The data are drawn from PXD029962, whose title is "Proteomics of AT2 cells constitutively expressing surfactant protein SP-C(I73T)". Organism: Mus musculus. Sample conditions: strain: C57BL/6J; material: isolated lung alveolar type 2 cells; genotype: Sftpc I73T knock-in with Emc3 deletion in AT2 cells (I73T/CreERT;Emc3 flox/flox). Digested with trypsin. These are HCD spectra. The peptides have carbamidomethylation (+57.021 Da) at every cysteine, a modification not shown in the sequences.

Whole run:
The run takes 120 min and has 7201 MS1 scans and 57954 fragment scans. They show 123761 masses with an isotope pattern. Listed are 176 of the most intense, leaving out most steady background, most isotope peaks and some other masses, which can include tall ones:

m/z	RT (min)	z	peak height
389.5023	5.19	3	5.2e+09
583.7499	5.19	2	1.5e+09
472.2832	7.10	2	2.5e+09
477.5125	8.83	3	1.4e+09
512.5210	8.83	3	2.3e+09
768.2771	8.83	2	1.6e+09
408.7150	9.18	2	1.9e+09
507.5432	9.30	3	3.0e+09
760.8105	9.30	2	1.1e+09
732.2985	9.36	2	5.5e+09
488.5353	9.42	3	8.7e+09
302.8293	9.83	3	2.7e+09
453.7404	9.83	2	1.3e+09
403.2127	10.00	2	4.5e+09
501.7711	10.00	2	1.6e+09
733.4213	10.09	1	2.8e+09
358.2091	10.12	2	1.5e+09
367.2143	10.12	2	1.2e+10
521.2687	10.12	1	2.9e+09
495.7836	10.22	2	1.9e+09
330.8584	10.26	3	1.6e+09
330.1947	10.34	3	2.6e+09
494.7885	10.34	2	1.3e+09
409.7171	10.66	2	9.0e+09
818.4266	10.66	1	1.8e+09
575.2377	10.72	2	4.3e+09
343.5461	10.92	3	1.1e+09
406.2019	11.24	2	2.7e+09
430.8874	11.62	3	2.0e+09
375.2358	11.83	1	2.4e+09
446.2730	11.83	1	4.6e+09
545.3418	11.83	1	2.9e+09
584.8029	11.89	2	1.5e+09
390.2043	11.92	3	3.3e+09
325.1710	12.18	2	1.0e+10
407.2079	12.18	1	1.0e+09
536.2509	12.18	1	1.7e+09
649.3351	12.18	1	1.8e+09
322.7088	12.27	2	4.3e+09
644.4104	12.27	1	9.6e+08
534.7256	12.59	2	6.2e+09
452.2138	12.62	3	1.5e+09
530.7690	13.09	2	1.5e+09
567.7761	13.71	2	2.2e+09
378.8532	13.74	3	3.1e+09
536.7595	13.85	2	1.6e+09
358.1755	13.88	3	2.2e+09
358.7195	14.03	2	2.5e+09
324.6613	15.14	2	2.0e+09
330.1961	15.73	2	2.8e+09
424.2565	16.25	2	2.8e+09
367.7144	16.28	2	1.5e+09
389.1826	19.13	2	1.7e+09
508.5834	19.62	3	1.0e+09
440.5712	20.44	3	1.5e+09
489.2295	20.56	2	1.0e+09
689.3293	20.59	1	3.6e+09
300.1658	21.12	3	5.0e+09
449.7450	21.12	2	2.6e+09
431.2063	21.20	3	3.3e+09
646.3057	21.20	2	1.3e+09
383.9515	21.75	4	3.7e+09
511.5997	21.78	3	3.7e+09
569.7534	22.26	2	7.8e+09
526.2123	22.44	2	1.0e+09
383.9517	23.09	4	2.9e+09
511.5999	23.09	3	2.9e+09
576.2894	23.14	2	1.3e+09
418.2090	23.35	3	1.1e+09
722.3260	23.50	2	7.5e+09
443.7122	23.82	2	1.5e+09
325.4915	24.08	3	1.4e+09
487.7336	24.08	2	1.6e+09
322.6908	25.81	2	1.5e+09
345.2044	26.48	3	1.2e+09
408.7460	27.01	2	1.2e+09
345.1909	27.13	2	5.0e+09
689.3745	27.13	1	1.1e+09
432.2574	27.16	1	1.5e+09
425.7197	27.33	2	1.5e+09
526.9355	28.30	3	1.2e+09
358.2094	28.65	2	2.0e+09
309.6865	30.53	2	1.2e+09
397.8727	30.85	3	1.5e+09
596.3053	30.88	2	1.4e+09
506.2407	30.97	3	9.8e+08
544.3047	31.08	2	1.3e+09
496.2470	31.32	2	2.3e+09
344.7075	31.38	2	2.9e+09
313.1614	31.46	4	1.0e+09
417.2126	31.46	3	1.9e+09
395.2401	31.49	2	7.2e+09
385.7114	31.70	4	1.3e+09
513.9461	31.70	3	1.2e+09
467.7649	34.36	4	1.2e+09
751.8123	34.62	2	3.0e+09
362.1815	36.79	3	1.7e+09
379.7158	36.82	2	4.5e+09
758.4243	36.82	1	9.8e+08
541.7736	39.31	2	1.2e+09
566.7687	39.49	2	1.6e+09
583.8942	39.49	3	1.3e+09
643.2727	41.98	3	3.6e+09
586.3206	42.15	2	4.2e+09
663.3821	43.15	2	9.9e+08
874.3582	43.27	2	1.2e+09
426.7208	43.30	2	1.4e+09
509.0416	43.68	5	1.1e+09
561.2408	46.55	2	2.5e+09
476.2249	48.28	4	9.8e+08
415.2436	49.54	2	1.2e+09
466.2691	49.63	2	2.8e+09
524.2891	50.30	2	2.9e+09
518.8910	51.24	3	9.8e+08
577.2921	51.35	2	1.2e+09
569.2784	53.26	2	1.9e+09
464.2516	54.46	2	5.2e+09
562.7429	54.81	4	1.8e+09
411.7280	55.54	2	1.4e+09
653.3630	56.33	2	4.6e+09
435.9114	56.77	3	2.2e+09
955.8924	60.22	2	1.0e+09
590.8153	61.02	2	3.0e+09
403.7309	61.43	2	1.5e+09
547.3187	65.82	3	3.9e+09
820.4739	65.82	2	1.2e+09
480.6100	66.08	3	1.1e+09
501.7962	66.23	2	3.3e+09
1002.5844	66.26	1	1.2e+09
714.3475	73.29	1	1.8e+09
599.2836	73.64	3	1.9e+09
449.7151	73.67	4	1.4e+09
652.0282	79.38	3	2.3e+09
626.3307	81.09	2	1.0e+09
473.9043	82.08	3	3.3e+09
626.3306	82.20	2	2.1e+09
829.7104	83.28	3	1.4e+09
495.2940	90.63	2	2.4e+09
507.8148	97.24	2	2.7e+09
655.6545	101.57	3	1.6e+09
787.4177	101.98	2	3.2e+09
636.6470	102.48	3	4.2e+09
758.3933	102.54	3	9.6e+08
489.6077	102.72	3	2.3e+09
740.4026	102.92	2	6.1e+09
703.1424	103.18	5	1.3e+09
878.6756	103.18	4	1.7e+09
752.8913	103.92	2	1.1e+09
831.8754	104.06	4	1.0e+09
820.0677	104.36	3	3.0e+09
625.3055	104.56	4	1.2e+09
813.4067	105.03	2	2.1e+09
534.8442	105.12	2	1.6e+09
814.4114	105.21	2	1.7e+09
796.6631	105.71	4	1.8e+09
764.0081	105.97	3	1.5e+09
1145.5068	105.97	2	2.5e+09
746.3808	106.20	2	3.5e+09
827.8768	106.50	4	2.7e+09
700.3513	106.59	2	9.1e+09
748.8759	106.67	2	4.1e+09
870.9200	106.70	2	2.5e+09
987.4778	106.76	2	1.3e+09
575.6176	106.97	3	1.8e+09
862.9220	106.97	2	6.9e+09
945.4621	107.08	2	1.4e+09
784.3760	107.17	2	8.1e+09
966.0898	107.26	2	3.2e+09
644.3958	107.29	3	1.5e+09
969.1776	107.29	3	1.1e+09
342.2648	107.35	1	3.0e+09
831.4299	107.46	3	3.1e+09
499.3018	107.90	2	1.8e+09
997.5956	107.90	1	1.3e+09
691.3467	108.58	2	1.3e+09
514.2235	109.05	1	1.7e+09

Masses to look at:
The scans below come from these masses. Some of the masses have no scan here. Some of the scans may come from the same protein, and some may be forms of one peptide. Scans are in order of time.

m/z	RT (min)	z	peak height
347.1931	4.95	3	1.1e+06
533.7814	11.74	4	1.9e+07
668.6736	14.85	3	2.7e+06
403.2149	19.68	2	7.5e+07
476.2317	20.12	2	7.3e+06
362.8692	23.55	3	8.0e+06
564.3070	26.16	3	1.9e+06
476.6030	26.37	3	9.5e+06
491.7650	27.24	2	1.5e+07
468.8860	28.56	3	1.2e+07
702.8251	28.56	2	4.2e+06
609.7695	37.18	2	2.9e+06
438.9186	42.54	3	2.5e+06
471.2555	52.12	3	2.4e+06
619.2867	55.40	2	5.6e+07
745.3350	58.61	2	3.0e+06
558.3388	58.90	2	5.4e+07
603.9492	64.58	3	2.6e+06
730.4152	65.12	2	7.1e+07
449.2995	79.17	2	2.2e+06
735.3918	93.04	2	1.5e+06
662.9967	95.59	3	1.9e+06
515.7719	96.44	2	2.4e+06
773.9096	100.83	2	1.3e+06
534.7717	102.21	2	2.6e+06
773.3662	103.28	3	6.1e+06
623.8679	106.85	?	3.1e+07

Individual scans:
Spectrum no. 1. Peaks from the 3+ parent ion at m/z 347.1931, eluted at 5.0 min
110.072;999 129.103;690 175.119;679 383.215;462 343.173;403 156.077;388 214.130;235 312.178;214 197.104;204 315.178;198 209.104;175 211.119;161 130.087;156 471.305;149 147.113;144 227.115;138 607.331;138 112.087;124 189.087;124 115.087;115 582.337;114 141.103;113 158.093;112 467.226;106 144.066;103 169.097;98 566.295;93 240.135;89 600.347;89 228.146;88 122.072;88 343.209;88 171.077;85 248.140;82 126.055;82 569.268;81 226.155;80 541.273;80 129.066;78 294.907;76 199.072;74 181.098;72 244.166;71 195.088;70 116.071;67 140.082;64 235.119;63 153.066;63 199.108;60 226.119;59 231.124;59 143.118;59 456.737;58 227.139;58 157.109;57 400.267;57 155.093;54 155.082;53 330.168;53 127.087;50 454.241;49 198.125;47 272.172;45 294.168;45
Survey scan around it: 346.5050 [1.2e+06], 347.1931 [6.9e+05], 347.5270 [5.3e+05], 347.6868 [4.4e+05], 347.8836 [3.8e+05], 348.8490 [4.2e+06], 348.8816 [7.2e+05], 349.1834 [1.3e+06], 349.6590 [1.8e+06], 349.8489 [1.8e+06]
Identified fragments:
147.113 → y1
244.166 → y2
400.267 → y3
471.305 → y4
600.347 → y5
214.130 → b2
343.173 → b3
569.268 → b5
129.103 → y1-18
130.087 → y1-17
226.155 → y2-18
227.139 → y2-17
582.337 → y5-18
197.104 → b2-17
315.178 → a3
541.273 → a5
454.241 → PEAR internal
112.087 → R-17 immonium
Top candidate: GREPEARPK
Estimated probability: 99%
Protein: E3 ubiquitin-protein ligase BRE1B (Rnf40, Q3U319)

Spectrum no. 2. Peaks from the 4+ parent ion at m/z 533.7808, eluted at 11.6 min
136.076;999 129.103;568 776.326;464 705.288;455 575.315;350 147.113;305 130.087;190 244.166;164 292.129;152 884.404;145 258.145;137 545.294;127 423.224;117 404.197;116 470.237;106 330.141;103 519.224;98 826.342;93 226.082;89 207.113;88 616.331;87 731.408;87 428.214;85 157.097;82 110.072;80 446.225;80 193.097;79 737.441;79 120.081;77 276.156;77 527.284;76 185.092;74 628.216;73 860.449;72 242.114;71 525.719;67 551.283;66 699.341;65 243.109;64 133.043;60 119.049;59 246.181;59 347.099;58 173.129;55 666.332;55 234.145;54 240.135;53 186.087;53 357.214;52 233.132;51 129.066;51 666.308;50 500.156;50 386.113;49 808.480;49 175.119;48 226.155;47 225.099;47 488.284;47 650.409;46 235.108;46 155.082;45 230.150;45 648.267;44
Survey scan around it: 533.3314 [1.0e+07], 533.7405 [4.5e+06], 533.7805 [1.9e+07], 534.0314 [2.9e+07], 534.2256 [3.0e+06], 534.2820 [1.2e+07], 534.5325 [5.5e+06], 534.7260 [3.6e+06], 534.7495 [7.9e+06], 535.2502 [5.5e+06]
Identified fragments:
147.113 → y1
246.181 → y2
488.284 → y4
575.315 → y5
731.408 → y7
860.449 → y8
230.150 → b2
446.225 → b4
545.294 → b5
616.331 → b6
129.103 → y1-18
130.087 → y1-17
357.214 → y3-17
428.214 → b4-18
527.284 → b5-18
330.141 → SNQ internal
Top candidate: KTDTVANQGTKQEGVSNQVK
Estimated probability: 99%
Protein: Ribosome-binding protein 1 (Rrbp1, Q99PL5)
Likely also present: QNCDQFEK [z=2] - b2 243.109, y2 276.156, y3 423.224, y4 551.283, y5 666.308, y6 826.342

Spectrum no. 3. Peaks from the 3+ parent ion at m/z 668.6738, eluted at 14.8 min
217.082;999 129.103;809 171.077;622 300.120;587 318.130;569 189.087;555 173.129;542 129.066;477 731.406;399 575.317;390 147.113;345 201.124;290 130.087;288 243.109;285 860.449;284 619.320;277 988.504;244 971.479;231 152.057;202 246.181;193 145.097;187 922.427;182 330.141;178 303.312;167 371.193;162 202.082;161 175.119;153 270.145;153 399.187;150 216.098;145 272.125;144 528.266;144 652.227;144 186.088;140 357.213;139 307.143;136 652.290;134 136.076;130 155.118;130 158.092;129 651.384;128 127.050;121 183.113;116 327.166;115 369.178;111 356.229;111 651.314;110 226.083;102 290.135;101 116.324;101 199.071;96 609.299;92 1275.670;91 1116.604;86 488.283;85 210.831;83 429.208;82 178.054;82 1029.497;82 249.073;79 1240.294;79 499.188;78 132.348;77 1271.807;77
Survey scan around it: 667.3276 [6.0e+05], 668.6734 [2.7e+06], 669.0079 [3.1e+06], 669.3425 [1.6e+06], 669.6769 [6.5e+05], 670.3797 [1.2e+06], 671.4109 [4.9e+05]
Relative to scan 2, this peptide measures about 128.09 Da lighter. Shared peaks include scan 2's y1, y2, y4, y5, y7 and y8. Shifted by that mass: that scan's b4 to 318.130 (b3 here).
Identified fragments:
147.113 → y1
246.181 → y2
488.283 → y4
575.317 → y5
731.406 → y7
860.449 → y8
988.504 → y9
1116.604 → y10
217.082 → b2
318.130 → b3
129.103 → y1-18
130.087 → y1-17
356.229 → y3-18
357.213 → y3-17
971.479 → y9-17
199.071 → b2-18
300.120 → b3-18
399.187 → b4-18
189.087 → a2
290.135 → a3
158.092 → AN-28 internal
173.129 → TV-28 internal
183.113 → TV-18 internal
186.088 → AN internal
201.124 → TV internal
202.082 → SN internal
243.109 → NQ internal
330.141 → SNQ internal
429.208 → VSNQ internal
Top candidate: TDTVANQGTKQEGVSNQVK
Estimated probability: 99%
Protein: Ribosome-binding protein 1 (Rrbp1, Q99PL5)

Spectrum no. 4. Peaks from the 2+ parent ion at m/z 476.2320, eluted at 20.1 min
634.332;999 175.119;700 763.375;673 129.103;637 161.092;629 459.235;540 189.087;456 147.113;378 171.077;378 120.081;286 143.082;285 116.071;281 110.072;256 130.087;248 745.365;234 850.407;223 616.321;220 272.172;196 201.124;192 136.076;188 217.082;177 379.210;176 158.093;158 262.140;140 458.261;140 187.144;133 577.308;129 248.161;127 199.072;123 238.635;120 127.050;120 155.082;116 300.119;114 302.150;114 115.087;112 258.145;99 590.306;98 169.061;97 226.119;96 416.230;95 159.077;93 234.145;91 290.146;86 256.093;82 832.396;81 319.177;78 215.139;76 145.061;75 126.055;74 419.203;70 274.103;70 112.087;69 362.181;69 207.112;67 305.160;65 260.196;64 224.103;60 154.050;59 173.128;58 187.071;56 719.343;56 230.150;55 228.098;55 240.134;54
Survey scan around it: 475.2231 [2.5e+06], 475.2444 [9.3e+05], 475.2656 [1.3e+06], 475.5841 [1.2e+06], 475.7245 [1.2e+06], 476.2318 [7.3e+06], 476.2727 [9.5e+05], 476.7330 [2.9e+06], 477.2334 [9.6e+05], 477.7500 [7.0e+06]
Identified fragments:
175.119 → y1
379.210 → y3
238.635 → y4^2+
577.308 → y5
634.332 → y6
763.375 → y7
850.407 → y8
189.087 → b2
158.093 → y1-17
305.160 → y2-17
362.181 → y3-17
459.235 → y4-17
616.321 → y6-18
745.365 → y7-18
832.396 → y8-18
171.077 → b2-18
300.119 → b3-18
161.092 → a2
155.082 → PG internal
159.077 → GT internal
169.061 → EG-18 internal
187.071 → EG internal
199.072 → SE-18 internal
217.082 → SE internal
256.093 → SEG-18 internal
274.103 → SEG internal
302.150 → PGF internal
112.087 → R-17 immonium
120.081 → F immonium
Top candidate: TSEGTPGFR
Estimated probability: 99%
Protein: Leucine-rich repeat serine/threonine-protein kinase 2 (Lrrk2, Q5S006)

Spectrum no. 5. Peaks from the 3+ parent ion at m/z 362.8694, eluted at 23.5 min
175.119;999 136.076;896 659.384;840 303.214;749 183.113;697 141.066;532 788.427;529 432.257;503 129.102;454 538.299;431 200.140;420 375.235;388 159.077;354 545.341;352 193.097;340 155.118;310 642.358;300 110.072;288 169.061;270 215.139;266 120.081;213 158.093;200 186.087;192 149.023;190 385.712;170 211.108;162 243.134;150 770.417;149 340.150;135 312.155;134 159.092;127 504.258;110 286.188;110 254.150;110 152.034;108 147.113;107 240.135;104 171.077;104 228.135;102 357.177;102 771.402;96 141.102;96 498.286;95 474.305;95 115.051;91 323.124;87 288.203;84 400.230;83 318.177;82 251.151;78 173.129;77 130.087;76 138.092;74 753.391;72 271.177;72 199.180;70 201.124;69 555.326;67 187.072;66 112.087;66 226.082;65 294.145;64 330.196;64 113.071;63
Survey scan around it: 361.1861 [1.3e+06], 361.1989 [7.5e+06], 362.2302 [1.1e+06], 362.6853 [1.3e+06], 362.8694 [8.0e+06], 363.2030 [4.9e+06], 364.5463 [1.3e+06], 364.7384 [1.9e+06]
Identified fragments:
175.119 → y1
303.214 → y2
432.257 → y3
545.341 → y4
659.384 → y5
330.196 → y5^2+
788.427 → y6
186.087 → b2
286.188 → y2-17
642.358 → y5-17
770.417 → y6-18
771.402 → y6-17
385.712 → y6-18^2+
169.061 → b2-17
158.093 → a2
271.177 → a3
357.177 → NLE internal
112.087 → R-17 immonium
Top candidate: ANLENLEKR
Estimated probability: 99%
Protein: V-type proton ATPase subunit C 2 (Atp6v1c2, Q99L60)

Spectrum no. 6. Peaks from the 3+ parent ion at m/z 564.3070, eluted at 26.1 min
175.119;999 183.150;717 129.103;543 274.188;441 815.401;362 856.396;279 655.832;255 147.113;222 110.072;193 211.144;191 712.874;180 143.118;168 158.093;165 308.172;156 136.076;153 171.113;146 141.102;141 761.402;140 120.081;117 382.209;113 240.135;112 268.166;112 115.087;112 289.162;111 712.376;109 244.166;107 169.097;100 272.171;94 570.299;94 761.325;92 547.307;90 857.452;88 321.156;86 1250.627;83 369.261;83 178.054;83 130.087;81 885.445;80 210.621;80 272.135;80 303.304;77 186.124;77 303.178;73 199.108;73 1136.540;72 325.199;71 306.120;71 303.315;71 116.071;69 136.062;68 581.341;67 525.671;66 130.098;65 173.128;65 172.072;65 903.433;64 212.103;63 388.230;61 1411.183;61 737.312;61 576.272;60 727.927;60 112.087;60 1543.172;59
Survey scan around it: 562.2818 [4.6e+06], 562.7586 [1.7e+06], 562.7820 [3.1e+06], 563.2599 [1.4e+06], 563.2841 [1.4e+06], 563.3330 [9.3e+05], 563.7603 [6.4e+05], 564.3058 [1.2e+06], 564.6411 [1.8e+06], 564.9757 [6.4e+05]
Identified fragments:
175.119 → y1
576.272 → y5
815.401 → y8
570.299 → y11^2+
655.832 → y13^2+
712.376 → y14^2+
171.113 → b2
268.166 → b3
158.093 → y1-17
272.135 → y2-18
143.118 → a2
240.135 → PAA internal
325.199 → PAR internal
382.209 → PLGN internal
112.087 → R-17 immonium
712.874 → y14^2+ isotope
Top candidate: VAPLGNPARPAAGQTDR
Estimated probability: 90%
Protein: V-type proton ATPase subunit C 2 (Atp6v1c2, Q99L60)

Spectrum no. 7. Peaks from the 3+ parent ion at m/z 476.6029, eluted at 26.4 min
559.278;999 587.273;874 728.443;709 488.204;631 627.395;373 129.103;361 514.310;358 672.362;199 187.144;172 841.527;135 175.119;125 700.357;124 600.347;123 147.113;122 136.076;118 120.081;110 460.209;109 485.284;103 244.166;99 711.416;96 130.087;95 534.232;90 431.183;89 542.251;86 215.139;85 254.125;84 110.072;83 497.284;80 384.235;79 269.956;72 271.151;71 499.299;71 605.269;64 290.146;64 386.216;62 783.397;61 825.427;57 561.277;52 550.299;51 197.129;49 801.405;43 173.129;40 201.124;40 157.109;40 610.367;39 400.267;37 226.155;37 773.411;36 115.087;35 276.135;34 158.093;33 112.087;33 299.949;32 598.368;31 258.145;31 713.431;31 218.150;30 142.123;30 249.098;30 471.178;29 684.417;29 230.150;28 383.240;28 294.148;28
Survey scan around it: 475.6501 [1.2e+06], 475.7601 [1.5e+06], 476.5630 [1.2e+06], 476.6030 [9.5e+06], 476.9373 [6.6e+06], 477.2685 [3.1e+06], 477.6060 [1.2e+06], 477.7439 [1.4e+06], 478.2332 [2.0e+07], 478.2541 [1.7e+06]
Identified fragments:
147.113 → y1
244.166 → y2
400.267 → y3
514.310 → y4
627.395 → y5
728.443 → y6
841.527 → y7
431.183 → b4
488.204 → b5
587.273 → b6
700.357 → b7
801.405 → b8
129.103 → y1-18
130.087 → y1-17
226.155 → y2-18
383.240 → y3-17
497.284 → y4-17
610.367 → y5-17
711.416 → y6-17
471.178 → b5-17
783.397 → b8-18
460.209 → a5
559.278 → a6
672.362 → a7
773.411 → a8
187.144 → IT-28 internal
197.129 → IT-18 internal
215.139 → IT internal
271.151 → NR internal
384.235 → LNR internal
485.284 → TLNR internal
112.087 → R-17 immonium
Top candidate: RGCGGVITLNRPK
Estimated probability: 98%
Protein: 3-hydroxyisobutyryl-CoA hydrolase, mitochondrial (Hibch, Q8QZS1)

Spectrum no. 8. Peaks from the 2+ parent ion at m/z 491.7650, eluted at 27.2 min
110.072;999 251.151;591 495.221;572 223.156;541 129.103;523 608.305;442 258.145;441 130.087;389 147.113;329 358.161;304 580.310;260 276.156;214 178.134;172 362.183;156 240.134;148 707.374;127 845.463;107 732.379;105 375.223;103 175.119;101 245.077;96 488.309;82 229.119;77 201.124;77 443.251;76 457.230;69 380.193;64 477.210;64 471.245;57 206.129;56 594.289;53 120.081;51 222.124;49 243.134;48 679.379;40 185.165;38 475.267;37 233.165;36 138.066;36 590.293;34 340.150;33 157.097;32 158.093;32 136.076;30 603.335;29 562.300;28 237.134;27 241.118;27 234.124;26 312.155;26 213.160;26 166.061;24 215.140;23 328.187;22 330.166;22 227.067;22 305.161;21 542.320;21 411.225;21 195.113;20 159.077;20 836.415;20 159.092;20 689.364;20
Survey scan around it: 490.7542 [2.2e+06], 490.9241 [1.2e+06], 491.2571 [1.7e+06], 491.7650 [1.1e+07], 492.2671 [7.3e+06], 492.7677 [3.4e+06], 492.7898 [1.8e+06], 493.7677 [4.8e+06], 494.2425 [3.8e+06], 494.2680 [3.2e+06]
Identified fragments:
147.113 → y1
276.156 → y2
375.223 → y3
488.309 → y4
603.335 → y5
732.379 → y6
845.463 → y7
251.151 → b2
380.193 → b3
495.221 → b4
608.305 → b5
707.374 → b6
836.415 → b7
129.103 → y1-18
130.087 → y1-17
258.145 → y2-18
362.183 → b3-18
477.210 → b4-18
590.293 → b5-18
689.364 → b6-18
223.156 → a2
580.310 → a5
679.379 → a6
185.165 → IV-28 internal
201.124 → DI-28 internal
213.160 → IV internal
215.140 → LE-28 internal
227.067 → ED-18 internal
229.119 → DI internal
243.134 → LE internal
245.077 → ED internal
328.187 → DIV internal
340.150 → LED-18 internal
358.161 → LED internal
457.230 → EDIV internal
471.245 → LEDI internal
110.072 → H immonium
Top candidate: HLEDIVEK
Estimated probability: 99%
Protein: Ribosome-binding protein 1 (Rrbp1, Q99PL5)

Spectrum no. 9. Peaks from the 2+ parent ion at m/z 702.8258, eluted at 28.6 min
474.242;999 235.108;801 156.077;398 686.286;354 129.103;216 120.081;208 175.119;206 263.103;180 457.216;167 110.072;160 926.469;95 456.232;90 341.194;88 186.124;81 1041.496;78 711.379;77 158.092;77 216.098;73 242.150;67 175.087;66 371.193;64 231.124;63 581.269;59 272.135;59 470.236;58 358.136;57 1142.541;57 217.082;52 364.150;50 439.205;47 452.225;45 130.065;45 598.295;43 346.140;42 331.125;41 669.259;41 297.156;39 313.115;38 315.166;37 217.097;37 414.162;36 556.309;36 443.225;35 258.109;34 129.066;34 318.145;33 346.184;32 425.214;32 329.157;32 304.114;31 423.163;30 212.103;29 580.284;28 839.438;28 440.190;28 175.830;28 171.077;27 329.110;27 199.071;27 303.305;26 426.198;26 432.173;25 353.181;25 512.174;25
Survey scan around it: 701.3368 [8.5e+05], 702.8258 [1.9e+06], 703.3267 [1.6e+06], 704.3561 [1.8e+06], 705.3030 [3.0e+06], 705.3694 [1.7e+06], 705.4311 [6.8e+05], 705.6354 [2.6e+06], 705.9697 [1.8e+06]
Identified fragments:
156.077 → y1
341.194 → y3
470.236 → y4
598.295 → y5
711.379 → y6
839.438 → y7
926.469 → y8
1041.496 → y9
1142.541 → y10
263.103 → b2
364.150 → b3
452.225 → y4-18
580.284 → y5-18
581.269 → y5-17
346.140 → b3-18
235.108 → a2
186.124 → GK internal
199.071 → TD-18 internal
216.098 → SQ internal
217.082 → TD internal
242.150 → QL internal
258.109 → QE internal
297.156 → EGK-18 internal
304.114 → TDS internal
313.115 → DSQ-18 internal
315.166 → EGK internal
331.125 → DSQ internal
353.181 → LQE-18 internal
371.193 → LQE internal
432.173 → TDSQ internal
443.225 → QEGK internal
110.072 → H immonium
120.081 → F immonium
Top candidate: DFTDSQLQEGKH
Estimated probability: 99%
Protein: Transgelin (Tagln, P37804)

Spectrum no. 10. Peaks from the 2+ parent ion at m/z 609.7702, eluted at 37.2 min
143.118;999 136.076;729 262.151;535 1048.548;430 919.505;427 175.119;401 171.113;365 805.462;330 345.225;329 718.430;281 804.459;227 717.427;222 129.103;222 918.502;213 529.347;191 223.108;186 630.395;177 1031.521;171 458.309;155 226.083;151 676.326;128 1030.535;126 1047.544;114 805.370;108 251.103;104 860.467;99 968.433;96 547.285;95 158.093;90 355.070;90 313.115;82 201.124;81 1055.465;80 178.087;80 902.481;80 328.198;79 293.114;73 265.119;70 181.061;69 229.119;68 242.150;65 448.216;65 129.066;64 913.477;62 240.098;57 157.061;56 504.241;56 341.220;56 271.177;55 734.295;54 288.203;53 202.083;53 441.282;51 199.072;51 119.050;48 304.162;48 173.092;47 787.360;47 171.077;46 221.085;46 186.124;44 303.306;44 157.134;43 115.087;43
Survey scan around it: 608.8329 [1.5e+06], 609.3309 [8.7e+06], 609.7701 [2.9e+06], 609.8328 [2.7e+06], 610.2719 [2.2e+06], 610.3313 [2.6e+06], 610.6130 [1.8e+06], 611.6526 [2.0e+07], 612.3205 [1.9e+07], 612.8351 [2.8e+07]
Identified fragments:
175.119 → y1
262.151 → y2
448.216 → y4
547.285 → y5
676.326 → y6
805.370 → y7
968.433 → y8
1055.465 → y9
251.103 → b2
158.093 → y1-17
787.360 → y7-18
223.108 → a2
136.076 → Y immonium
Top candidate: YSYEEVADSR
Estimated probability: 99%
Protein: Leucine-rich repeat serine/threonine-protein kinase 2 (Lrrk2, Q5S006)

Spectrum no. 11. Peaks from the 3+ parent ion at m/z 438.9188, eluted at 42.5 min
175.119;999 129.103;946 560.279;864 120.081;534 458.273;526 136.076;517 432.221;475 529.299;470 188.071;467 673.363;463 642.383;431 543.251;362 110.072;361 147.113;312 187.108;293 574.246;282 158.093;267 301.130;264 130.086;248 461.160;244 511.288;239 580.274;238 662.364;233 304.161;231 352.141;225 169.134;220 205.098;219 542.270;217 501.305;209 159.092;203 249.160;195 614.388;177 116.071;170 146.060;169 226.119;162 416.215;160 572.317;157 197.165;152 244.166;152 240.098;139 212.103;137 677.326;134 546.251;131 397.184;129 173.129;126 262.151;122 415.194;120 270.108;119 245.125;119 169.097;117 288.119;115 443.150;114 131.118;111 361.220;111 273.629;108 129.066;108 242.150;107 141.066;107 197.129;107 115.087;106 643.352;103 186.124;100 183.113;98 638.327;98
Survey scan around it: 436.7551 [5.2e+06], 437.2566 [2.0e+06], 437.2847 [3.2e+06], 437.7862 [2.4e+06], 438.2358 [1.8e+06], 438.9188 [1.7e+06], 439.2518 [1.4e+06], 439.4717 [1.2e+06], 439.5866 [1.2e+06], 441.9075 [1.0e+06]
Identified fragments:
175.119 → y1
304.161 → y2
432.221 → y3
560.279 → y4
673.363 → y5
186.124 → b2
416.215 → b4
529.299 → b5
642.383 → b6
158.093 → y1-17
415.194 → y3-17
542.270 → y4-18
543.251 → y4-17
169.097 → b2-17
511.288 → b5-18
501.305 → a5
614.388 → a6
270.108 → GTE-18 internal
288.119 → GTE internal
Top candidate: KGTELLLQQER
Estimated probability: 99%
Protein: Leucyl-cystinyl aminopeptidase (Lnpep, Q8C129)

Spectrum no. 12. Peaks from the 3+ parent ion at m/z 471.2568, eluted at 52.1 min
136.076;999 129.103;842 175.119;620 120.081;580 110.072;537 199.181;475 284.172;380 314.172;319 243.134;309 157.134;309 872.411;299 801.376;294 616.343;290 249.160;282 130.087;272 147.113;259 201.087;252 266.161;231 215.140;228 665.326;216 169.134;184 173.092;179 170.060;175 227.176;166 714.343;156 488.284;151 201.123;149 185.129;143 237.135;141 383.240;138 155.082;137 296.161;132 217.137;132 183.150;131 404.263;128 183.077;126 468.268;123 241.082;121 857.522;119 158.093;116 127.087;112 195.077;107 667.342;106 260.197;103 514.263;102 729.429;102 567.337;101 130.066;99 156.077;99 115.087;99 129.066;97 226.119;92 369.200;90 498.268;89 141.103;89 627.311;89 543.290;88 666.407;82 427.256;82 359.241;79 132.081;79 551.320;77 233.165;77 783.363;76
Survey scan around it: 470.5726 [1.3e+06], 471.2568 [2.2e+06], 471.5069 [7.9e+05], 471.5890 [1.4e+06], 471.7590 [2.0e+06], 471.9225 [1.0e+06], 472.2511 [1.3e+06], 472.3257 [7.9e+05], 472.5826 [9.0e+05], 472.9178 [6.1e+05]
Identified fragments:
147.113 → y1
284.172 → y2
383.240 → y3
498.268 → y4
627.311 → y5
714.343 → y6
801.376 → y7
872.411 → y8
227.176 → b2
427.256 → b4
129.103 → y1-18
130.087 → y1-17
266.161 → y2-18
783.363 → y7-18
199.181 → a2
296.161 → LEA-18 internal
314.172 → LEA internal
110.072 → H immonium
Top candidate: ILEALASSEDVHK
Estimated probability: 90%
Protein: Leucyl-cystinyl aminopeptidase (Lnpep, Q8C129)
Likely also present: IMQEEGQPLKLPDTKR [z=4] - y1 175.119, y3 404.263, y5 616.343, y6 729.429, y7 857.522

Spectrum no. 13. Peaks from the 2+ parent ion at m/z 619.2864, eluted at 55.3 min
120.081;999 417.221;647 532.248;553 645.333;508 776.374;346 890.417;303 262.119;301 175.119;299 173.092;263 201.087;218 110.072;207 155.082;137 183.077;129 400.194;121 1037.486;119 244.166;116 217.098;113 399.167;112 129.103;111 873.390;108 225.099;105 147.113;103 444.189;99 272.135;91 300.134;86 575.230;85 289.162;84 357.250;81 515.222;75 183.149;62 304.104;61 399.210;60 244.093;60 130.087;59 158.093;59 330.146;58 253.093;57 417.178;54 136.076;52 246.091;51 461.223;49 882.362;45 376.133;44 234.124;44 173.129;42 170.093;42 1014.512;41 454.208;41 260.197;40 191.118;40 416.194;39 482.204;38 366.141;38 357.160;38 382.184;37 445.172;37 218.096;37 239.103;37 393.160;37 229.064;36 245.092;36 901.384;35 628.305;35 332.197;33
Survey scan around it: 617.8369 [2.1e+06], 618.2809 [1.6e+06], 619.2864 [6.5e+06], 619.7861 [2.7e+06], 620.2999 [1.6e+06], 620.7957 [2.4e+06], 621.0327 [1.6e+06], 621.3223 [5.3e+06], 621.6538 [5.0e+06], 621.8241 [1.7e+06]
Identified fragments:
175.119 → y1
289.162 → y2
417.221 → y3
532.248 → y4
645.333 → y5
776.374 → y6
890.417 → y7
1037.486 → y8
201.087 → b2
158.093 → y1-17
272.135 → y2-17
399.210 → y3-18
400.194 → y3-17
515.222 → y4-17
628.305 → y5-17
873.390 → y7-17
183.077 → b2-18
330.146 → b3-18
444.189 → b4-18
445.172 → b4-17
575.230 → b5-18
173.092 → a2
218.096 → NM-28 internal
234.124 → FN-28 internal
244.093 → DQ internal
246.091 → NM internal
262.119 → FN internal
393.160 → FNM internal
120.081 → F immonium
Top candidate: EAFNMIDQNR
Estimated probability: 99%
Protein: Myosin regulatory light chain 12B (Myl12b, Q3THE2) (or a close relative)

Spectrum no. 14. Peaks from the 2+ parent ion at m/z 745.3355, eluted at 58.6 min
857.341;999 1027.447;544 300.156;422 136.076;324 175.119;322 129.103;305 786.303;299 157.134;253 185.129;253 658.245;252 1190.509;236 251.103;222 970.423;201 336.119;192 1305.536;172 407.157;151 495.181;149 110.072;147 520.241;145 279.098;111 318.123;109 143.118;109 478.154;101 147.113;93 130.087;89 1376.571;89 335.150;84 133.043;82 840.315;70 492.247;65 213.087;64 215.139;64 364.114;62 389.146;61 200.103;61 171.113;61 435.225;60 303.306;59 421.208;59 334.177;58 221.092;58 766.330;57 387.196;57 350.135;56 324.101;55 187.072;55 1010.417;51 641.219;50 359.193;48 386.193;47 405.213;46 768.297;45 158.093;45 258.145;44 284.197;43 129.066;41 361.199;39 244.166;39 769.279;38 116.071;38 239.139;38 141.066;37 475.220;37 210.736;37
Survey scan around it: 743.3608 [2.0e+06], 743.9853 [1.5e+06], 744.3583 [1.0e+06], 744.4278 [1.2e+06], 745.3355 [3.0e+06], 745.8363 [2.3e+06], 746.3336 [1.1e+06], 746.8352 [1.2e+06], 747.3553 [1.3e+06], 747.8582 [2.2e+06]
Identified fragments:
175.119 → y1
335.150 → y2
495.181 → y3
658.245 → y4
786.303 → y5
857.341 → y6
970.423 → y7
1027.447 → y8
1190.509 → y9
1305.536 → y10
1376.571 → y11
185.129 → b2
300.156 → b3
520.241 → b5
158.093 → y1-17
318.123 → y2-17
478.154 → y3-17
641.219 → y4-17
769.279 → y5-17
840.315 → y6-17
1010.417 → y8-17
157.134 → a2
492.247 → a5
143.118 → GI-28 internal
171.113 → GI internal
187.072 → AD internal
200.103 → AQ internal
221.092 → YG internal
251.103 → DY-28 internal
279.098 → DY internal
324.101 → YC internal
334.177 → YGI internal
336.119 → DYG internal
350.135 → ADY internal
405.213 → YGIA internal
407.157 → ADYG internal
133.043 → C(cam) immonium
136.076 → Y immonium
Top candidate: IADYGIAQYCCR
Estimated probability: 99%
Protein: Leucine-rich repeat serine/threonine-protein kinase 2 (Lrrk2, Q5S006)

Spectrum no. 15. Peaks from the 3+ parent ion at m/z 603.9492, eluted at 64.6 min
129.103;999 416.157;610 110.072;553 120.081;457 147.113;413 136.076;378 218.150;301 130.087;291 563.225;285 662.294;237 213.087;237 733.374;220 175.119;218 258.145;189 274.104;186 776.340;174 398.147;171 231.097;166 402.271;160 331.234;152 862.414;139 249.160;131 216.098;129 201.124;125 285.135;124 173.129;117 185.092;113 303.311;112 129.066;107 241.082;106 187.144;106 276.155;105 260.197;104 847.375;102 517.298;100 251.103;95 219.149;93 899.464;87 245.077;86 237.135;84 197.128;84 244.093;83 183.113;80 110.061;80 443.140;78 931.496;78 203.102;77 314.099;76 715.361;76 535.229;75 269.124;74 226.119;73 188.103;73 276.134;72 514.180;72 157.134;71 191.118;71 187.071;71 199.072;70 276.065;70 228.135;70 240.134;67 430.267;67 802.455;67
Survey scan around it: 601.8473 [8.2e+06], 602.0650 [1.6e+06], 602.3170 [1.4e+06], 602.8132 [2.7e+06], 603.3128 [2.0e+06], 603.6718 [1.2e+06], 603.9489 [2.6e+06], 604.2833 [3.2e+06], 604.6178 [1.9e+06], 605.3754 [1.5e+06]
Identified fragments:
147.113 → y1
218.150 → y2
331.234 → y3
402.271 → y4
517.298 → y5
733.374 → y7
862.414 → y8
416.157 → b3
563.225 → b4
662.294 → b5
776.340 → b6
847.375 → b7
129.103 → y1-18
130.087 → y1-17
201.124 → y2-17
715.361 → y7-18
398.147 → b3-18
251.103 → a2
535.229 → a4
187.071 → DA internal
203.102 → TE-28 internal
213.087 → TE-18 internal
231.097 → TE internal
274.104 → SDA internal
285.135 → HF internal
110.072 → H immonium
120.081 → F immonium
136.076 → Y immonium
Top candidate: DYHFVNATEESDALAK
Estimated probability: 99%
Protein: Leucine-rich repeat serine/threonine-protein kinase 2 (Lrrk2, Q5S006)

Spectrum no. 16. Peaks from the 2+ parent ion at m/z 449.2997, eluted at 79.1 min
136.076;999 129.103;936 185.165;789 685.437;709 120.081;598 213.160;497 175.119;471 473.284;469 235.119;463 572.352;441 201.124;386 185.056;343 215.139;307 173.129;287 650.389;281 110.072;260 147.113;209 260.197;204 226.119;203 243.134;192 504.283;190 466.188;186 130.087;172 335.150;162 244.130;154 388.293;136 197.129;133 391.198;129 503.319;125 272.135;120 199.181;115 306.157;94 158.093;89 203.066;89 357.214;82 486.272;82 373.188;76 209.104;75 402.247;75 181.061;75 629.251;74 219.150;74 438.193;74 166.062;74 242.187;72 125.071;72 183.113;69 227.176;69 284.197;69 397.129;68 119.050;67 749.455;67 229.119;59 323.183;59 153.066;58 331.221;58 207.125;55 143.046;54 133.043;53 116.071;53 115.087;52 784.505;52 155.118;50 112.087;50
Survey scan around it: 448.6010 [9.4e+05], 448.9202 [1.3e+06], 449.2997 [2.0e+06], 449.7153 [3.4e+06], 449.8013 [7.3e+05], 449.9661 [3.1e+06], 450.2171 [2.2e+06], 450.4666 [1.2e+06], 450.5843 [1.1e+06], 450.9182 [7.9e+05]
Identified fragments:
175.119 → y1
402.247 → y3
473.284 → y4
572.352 → y5
685.437 → y6
784.505 → y7
213.160 → b2
158.093 → y1-17
272.135 → y2-17
185.165 → a2
284.197 → LVA internal
112.087 → R-17 immonium
Top candidate: LVLVALNR
Estimated probability: 99%
Protein: Leucine-rich repeat serine/threonine-protein kinase 2 (Lrrk2, Q5S006)

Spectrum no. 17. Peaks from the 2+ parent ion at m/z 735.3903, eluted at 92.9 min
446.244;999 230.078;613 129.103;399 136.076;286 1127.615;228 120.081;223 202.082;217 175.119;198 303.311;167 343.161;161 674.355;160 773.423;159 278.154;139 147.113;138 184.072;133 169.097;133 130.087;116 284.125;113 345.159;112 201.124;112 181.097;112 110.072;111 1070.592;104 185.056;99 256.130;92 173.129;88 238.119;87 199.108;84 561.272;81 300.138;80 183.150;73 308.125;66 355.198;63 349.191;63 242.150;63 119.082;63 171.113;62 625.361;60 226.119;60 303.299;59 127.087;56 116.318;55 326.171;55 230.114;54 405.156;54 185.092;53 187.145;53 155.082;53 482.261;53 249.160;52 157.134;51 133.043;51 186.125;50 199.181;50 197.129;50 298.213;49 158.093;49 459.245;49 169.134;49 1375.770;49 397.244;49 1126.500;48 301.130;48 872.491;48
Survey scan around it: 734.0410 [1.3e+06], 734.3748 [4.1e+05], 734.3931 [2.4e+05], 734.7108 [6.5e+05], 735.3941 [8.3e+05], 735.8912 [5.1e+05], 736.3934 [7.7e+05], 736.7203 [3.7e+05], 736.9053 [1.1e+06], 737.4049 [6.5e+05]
Identified fragments:
147.113 → y1
278.154 → y2
349.191 → y3
446.244 → y4
561.272 → y5
674.355 → y6
773.423 → y7
872.491 → y8
1070.592 → y10
1127.615 → y11
230.078 → b2
343.161 → b3
129.103 → y1-18
130.087 → y1-17
202.082 → a2
127.087 → GP-28 internal
155.082 → GP internal
169.097 → PA internal
171.113 → IG internal
173.129 → TV-28 internal
181.097 → PT-18 internal
199.108 → PT internal
201.124 → TV internal
238.119 → GPT-18 internal
256.130 → GPT internal
284.125 → DPA internal
300.138 → PAM internal
326.171 → LDP internal
355.198 → GPTV internal
397.244 → PTVV internal
625.361 → PTVVLD internal
Top candidate: NDIGPTVVLDPAMK
Estimated probability: 99%
Protein: Leucine-rich repeat serine/threonine-protein kinase 2 (Lrrk2, Q5S006)

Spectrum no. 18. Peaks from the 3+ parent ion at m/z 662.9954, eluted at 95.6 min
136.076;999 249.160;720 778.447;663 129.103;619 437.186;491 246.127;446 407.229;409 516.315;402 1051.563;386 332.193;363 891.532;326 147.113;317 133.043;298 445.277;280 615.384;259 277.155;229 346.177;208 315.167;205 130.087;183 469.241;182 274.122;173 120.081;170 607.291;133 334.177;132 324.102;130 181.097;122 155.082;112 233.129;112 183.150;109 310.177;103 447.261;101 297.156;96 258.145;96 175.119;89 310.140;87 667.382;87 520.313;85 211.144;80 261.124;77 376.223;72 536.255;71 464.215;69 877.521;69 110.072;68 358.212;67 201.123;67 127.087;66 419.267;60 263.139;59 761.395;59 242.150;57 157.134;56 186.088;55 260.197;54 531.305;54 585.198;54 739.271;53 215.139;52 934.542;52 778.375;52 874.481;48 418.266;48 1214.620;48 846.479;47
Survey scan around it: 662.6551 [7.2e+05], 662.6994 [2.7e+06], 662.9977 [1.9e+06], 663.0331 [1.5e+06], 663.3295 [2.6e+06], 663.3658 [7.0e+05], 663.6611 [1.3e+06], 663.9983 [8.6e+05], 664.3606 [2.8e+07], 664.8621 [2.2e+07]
Identified fragments:
147.113 → y1
310.177 → y2
407.229 → y3
520.313 → y4
667.382 → y5
877.521 → y7
934.542 → y8
315.167 → b3
469.241 → b5
778.375 → b8
129.103 → y1-18
130.087 → y1-17
297.156 → b3-18
310.140 → PPD internal
358.212 → PLF internal
464.215 → PGPPD internal
585.198 → PPDCD internal
120.081 → F immonium
133.043 → C(cam) immonium
136.076 → Y immonium
Top candidate: KGEPGPPDCDGPLFLPYK
Estimated probability: 99%
Protein: Ribosome-binding protein 1 (Rrbp1, Q99PL5)

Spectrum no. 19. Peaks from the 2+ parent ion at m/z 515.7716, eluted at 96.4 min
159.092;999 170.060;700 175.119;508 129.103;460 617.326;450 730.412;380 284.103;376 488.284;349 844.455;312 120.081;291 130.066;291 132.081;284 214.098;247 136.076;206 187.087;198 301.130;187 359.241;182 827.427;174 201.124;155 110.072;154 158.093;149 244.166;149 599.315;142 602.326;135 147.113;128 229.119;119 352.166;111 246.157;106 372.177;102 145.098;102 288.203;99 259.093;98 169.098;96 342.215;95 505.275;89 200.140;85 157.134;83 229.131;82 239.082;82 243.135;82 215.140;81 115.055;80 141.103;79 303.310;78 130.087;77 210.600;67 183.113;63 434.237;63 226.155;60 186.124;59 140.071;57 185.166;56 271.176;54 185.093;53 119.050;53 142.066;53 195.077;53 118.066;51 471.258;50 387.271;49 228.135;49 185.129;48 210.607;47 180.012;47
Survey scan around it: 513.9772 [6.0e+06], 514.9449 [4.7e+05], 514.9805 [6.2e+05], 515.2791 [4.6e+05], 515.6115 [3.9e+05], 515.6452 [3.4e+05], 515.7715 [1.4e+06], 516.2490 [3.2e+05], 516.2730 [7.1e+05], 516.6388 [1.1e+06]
Identified fragments:
175.119 → y1
246.157 → y2
359.241 → y3
488.284 → y4
617.326 → y5
730.412 → y6
844.455 → y7
301.130 → b2
158.093 → y1-17
229.131 → y2-17
342.215 → y3-17
471.258 → y4-17
599.315 → y5-18
827.427 → y7-17
284.103 → b2-17
157.134 → LA-28 internal
185.129 → LA internal
200.140 → NI-28 internal
215.140 → IE-28 internal
228.135 → NI internal
243.135 → IE internal
259.093 → EE internal
372.177 → IEE internal
159.092 → W immonium
Top candidate: WNIEELAR
Estimated probability: 99%
Protein: Neuroblastoma amplified sequence (Nbas, E9Q411)

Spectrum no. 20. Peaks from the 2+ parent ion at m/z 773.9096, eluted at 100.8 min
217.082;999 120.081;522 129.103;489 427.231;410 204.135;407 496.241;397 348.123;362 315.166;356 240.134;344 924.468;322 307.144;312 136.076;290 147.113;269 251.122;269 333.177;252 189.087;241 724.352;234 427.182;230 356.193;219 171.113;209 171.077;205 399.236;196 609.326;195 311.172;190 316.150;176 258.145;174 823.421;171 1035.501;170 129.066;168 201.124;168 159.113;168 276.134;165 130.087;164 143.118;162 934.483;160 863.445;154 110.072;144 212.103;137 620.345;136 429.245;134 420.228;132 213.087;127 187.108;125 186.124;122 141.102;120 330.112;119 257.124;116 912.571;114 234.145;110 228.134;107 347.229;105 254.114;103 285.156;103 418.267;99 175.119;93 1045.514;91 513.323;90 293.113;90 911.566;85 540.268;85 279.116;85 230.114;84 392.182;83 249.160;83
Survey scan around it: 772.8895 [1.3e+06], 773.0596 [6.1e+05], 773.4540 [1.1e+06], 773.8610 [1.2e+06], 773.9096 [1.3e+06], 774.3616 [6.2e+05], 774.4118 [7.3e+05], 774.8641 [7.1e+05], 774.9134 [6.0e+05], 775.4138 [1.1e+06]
Identified fragments:
147.113 → y1
307.144 → y2
420.228 → y3
620.345 → y5
863.445 → y7
934.483 → y8
171.113 → b2
258.145 → b3
129.103 → y1-18
130.087 → y1-17
1045.514 → y9-17
240.134 → b3-18
143.118 → a2
Top candidate: VASVQQAGWSLLCK
Estimated probability: 99%
Protein: Leucine-rich repeat serine/threonine-protein kinase 2 (Lrrk2, Q5S006)

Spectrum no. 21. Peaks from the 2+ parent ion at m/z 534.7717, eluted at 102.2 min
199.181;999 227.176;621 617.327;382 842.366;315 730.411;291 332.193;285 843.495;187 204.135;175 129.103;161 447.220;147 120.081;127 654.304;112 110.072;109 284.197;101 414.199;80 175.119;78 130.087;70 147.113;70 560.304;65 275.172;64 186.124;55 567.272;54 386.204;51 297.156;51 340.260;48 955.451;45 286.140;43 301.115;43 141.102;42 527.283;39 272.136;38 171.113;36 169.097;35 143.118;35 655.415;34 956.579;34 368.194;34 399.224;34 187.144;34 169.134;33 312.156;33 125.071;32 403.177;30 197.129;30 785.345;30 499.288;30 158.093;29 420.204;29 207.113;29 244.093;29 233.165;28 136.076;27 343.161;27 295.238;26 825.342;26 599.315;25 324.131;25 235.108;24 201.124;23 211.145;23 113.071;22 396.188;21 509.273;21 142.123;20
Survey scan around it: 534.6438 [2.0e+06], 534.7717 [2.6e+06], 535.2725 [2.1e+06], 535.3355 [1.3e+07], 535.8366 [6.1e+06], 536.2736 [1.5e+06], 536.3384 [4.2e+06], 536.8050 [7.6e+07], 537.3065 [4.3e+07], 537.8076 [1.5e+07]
Identified fragments:
175.119 → y1
420.204 → y3
567.272 → y4
654.304 → y5
785.345 → y6
842.366 → y7
955.451 → y8
227.176 → b2
284.197 → b3
158.093 → y1-17
272.136 → y2-17
403.177 → y3-17
825.342 → y7-17
199.181 → a2
143.118 → LG-28 internal
171.113 → LG internal
207.113 → SF-28 internal
235.108 → SF internal
120.081 → F immonium
Top candidate: LLGMSFMNR
Estimated probability: 99%
Protein: Leucyl-cystinyl aminopeptidase (Lnpep, Q8C129)

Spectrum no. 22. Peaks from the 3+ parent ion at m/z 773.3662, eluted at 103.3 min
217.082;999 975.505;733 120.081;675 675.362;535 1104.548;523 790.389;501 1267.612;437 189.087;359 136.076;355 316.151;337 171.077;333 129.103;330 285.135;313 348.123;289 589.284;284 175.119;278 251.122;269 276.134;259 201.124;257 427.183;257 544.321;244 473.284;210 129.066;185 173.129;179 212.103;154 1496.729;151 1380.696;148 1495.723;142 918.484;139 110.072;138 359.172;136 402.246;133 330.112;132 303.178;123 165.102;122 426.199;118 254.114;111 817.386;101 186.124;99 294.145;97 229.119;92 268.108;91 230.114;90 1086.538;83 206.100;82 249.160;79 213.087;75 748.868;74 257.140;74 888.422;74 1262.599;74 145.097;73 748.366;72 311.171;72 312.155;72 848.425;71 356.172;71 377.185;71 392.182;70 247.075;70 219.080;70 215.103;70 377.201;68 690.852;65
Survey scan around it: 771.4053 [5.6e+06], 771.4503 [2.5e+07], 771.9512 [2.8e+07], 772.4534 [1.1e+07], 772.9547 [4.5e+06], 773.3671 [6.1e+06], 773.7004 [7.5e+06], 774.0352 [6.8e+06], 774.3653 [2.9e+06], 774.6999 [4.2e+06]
Identified fragments:
175.119 → y1
303.178 → y2
402.246 → y3
473.284 → y4
544.321 → y5
675.362 → y6
790.389 → y7
918.484 → y8
975.505 → y9
1104.548 → y10
1267.612 → y11
1380.696 → y12
690.852 → y12^2+
1495.723 → y13
748.366 → y13^2+
848.425 → y15^2+
217.082 → b2
348.123 → b3
1086.538 → y10-18
330.112 → b3-18
189.087 → a2
173.129 → TV-28 internal
186.124 → GK internal
201.124 → TV internal
212.103 → QT-18 internal
215.103 → VD internal
219.080 → DM-28 internal
229.119 → DL internal
230.114 → QT internal
247.075 → DM internal
276.134 → FQ internal
316.151 → TVD internal
359.172 → FQT-18 internal
377.185 → FQT internal
392.182 → DLY internal
120.081 → F immonium
136.076 → Y immonium
748.868 → y13^2+ isotope
1496.729 → y13 isotope
Top candidate: TDMFQTVDLYEGKDMAAVQR
Estimated probability: 99%
Protein: Transgelin (Tagln, P37804)

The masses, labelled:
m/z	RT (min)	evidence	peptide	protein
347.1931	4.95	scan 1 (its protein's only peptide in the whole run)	GREPEARPK	Rnf40 (rests on one peptide)
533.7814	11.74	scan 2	KTDTVANQGTKQEGVSNQVK	Rrbp1
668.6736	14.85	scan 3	TDTVANQGTKQEGVSNQVK	Rrbp1
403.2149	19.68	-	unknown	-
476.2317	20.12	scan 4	TSEGTPGFR	Lrrk2
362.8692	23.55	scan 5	ANLENLEKR	Atp6v1c2
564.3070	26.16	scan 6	VAPLGNPARPAAGQTDR	Atp6v1c2
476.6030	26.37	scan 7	RGCGGVITLNRPK	Hibch
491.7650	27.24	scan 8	HLEDIVEK	Rrbp1
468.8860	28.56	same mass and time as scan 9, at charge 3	DFTDSQLQEGKH	Tagln
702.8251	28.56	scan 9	DFTDSQLQEGKH	Tagln
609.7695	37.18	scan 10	YSYEEVADSR	Lrrk2
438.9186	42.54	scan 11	KGTELLLQQER	Lnpep
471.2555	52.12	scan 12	ILEALASSEDVHK	Lnpep
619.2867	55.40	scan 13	EAFNMIDQNR	Myl12b (or a close relative)
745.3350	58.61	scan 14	IADYGIAQYCCR	Lrrk2
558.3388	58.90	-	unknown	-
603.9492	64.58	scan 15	DYHFVNATEESDALAK	Lrrk2
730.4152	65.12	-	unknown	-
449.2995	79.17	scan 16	LVLVALNR	Lrrk2
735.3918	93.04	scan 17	NDIGPTVVLDPAMK	Lrrk2
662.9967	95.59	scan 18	KGEPGPPDCDGPLFLPYK	Rrbp1
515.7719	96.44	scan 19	WNIEELAR	Nbas
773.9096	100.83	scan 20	VASVQQAGWSLLCK	Lrrk2
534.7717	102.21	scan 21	LLGMSFMNR	Lnpep
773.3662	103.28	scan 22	TDMFQTVDLYEGKDMAAVQR	Tagln
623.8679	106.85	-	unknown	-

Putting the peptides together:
- Scans 2, 3, 8 and 18: 4 peptides of Ribosome-binding protein 1 (Rrbp1, Q99PL5). These scans cover residues 742-761, 837-854 and 1375-1382 of its 1605 residues.
- Scans 4, 10, 14, 15, 16, 17 and 20: 7 peptides of Leucine-rich repeat serine/threonine-protein kinase 2 (Lrrk2, Q5S006). These scans cover residues 76-89, 545-552, 1068-1081, 1484-1499, 2015-2026, 2031-2039 and 2189-2198 of its 2527 residues.
- Scans 5 and 6: 2 peptides of V-type proton ATPase subunit C 2 (Atp6v1c2, Q99L60). These scans cover residues 147-155 and 296-312 of its 427 residues.
- Scans 9 and 22: 2 peptides of Transgelin (Tagln, P37804). These scans cover residues 109-128 and 162-173 of its 201 residues.
- Scans 11, 12 and 21: 3 peptides of Leucyl-cystinyl aminopeptidase (Lnpep, Q8C129). These scans cover residues 76-84, 624-634 and 893-905 of its 1025 residues.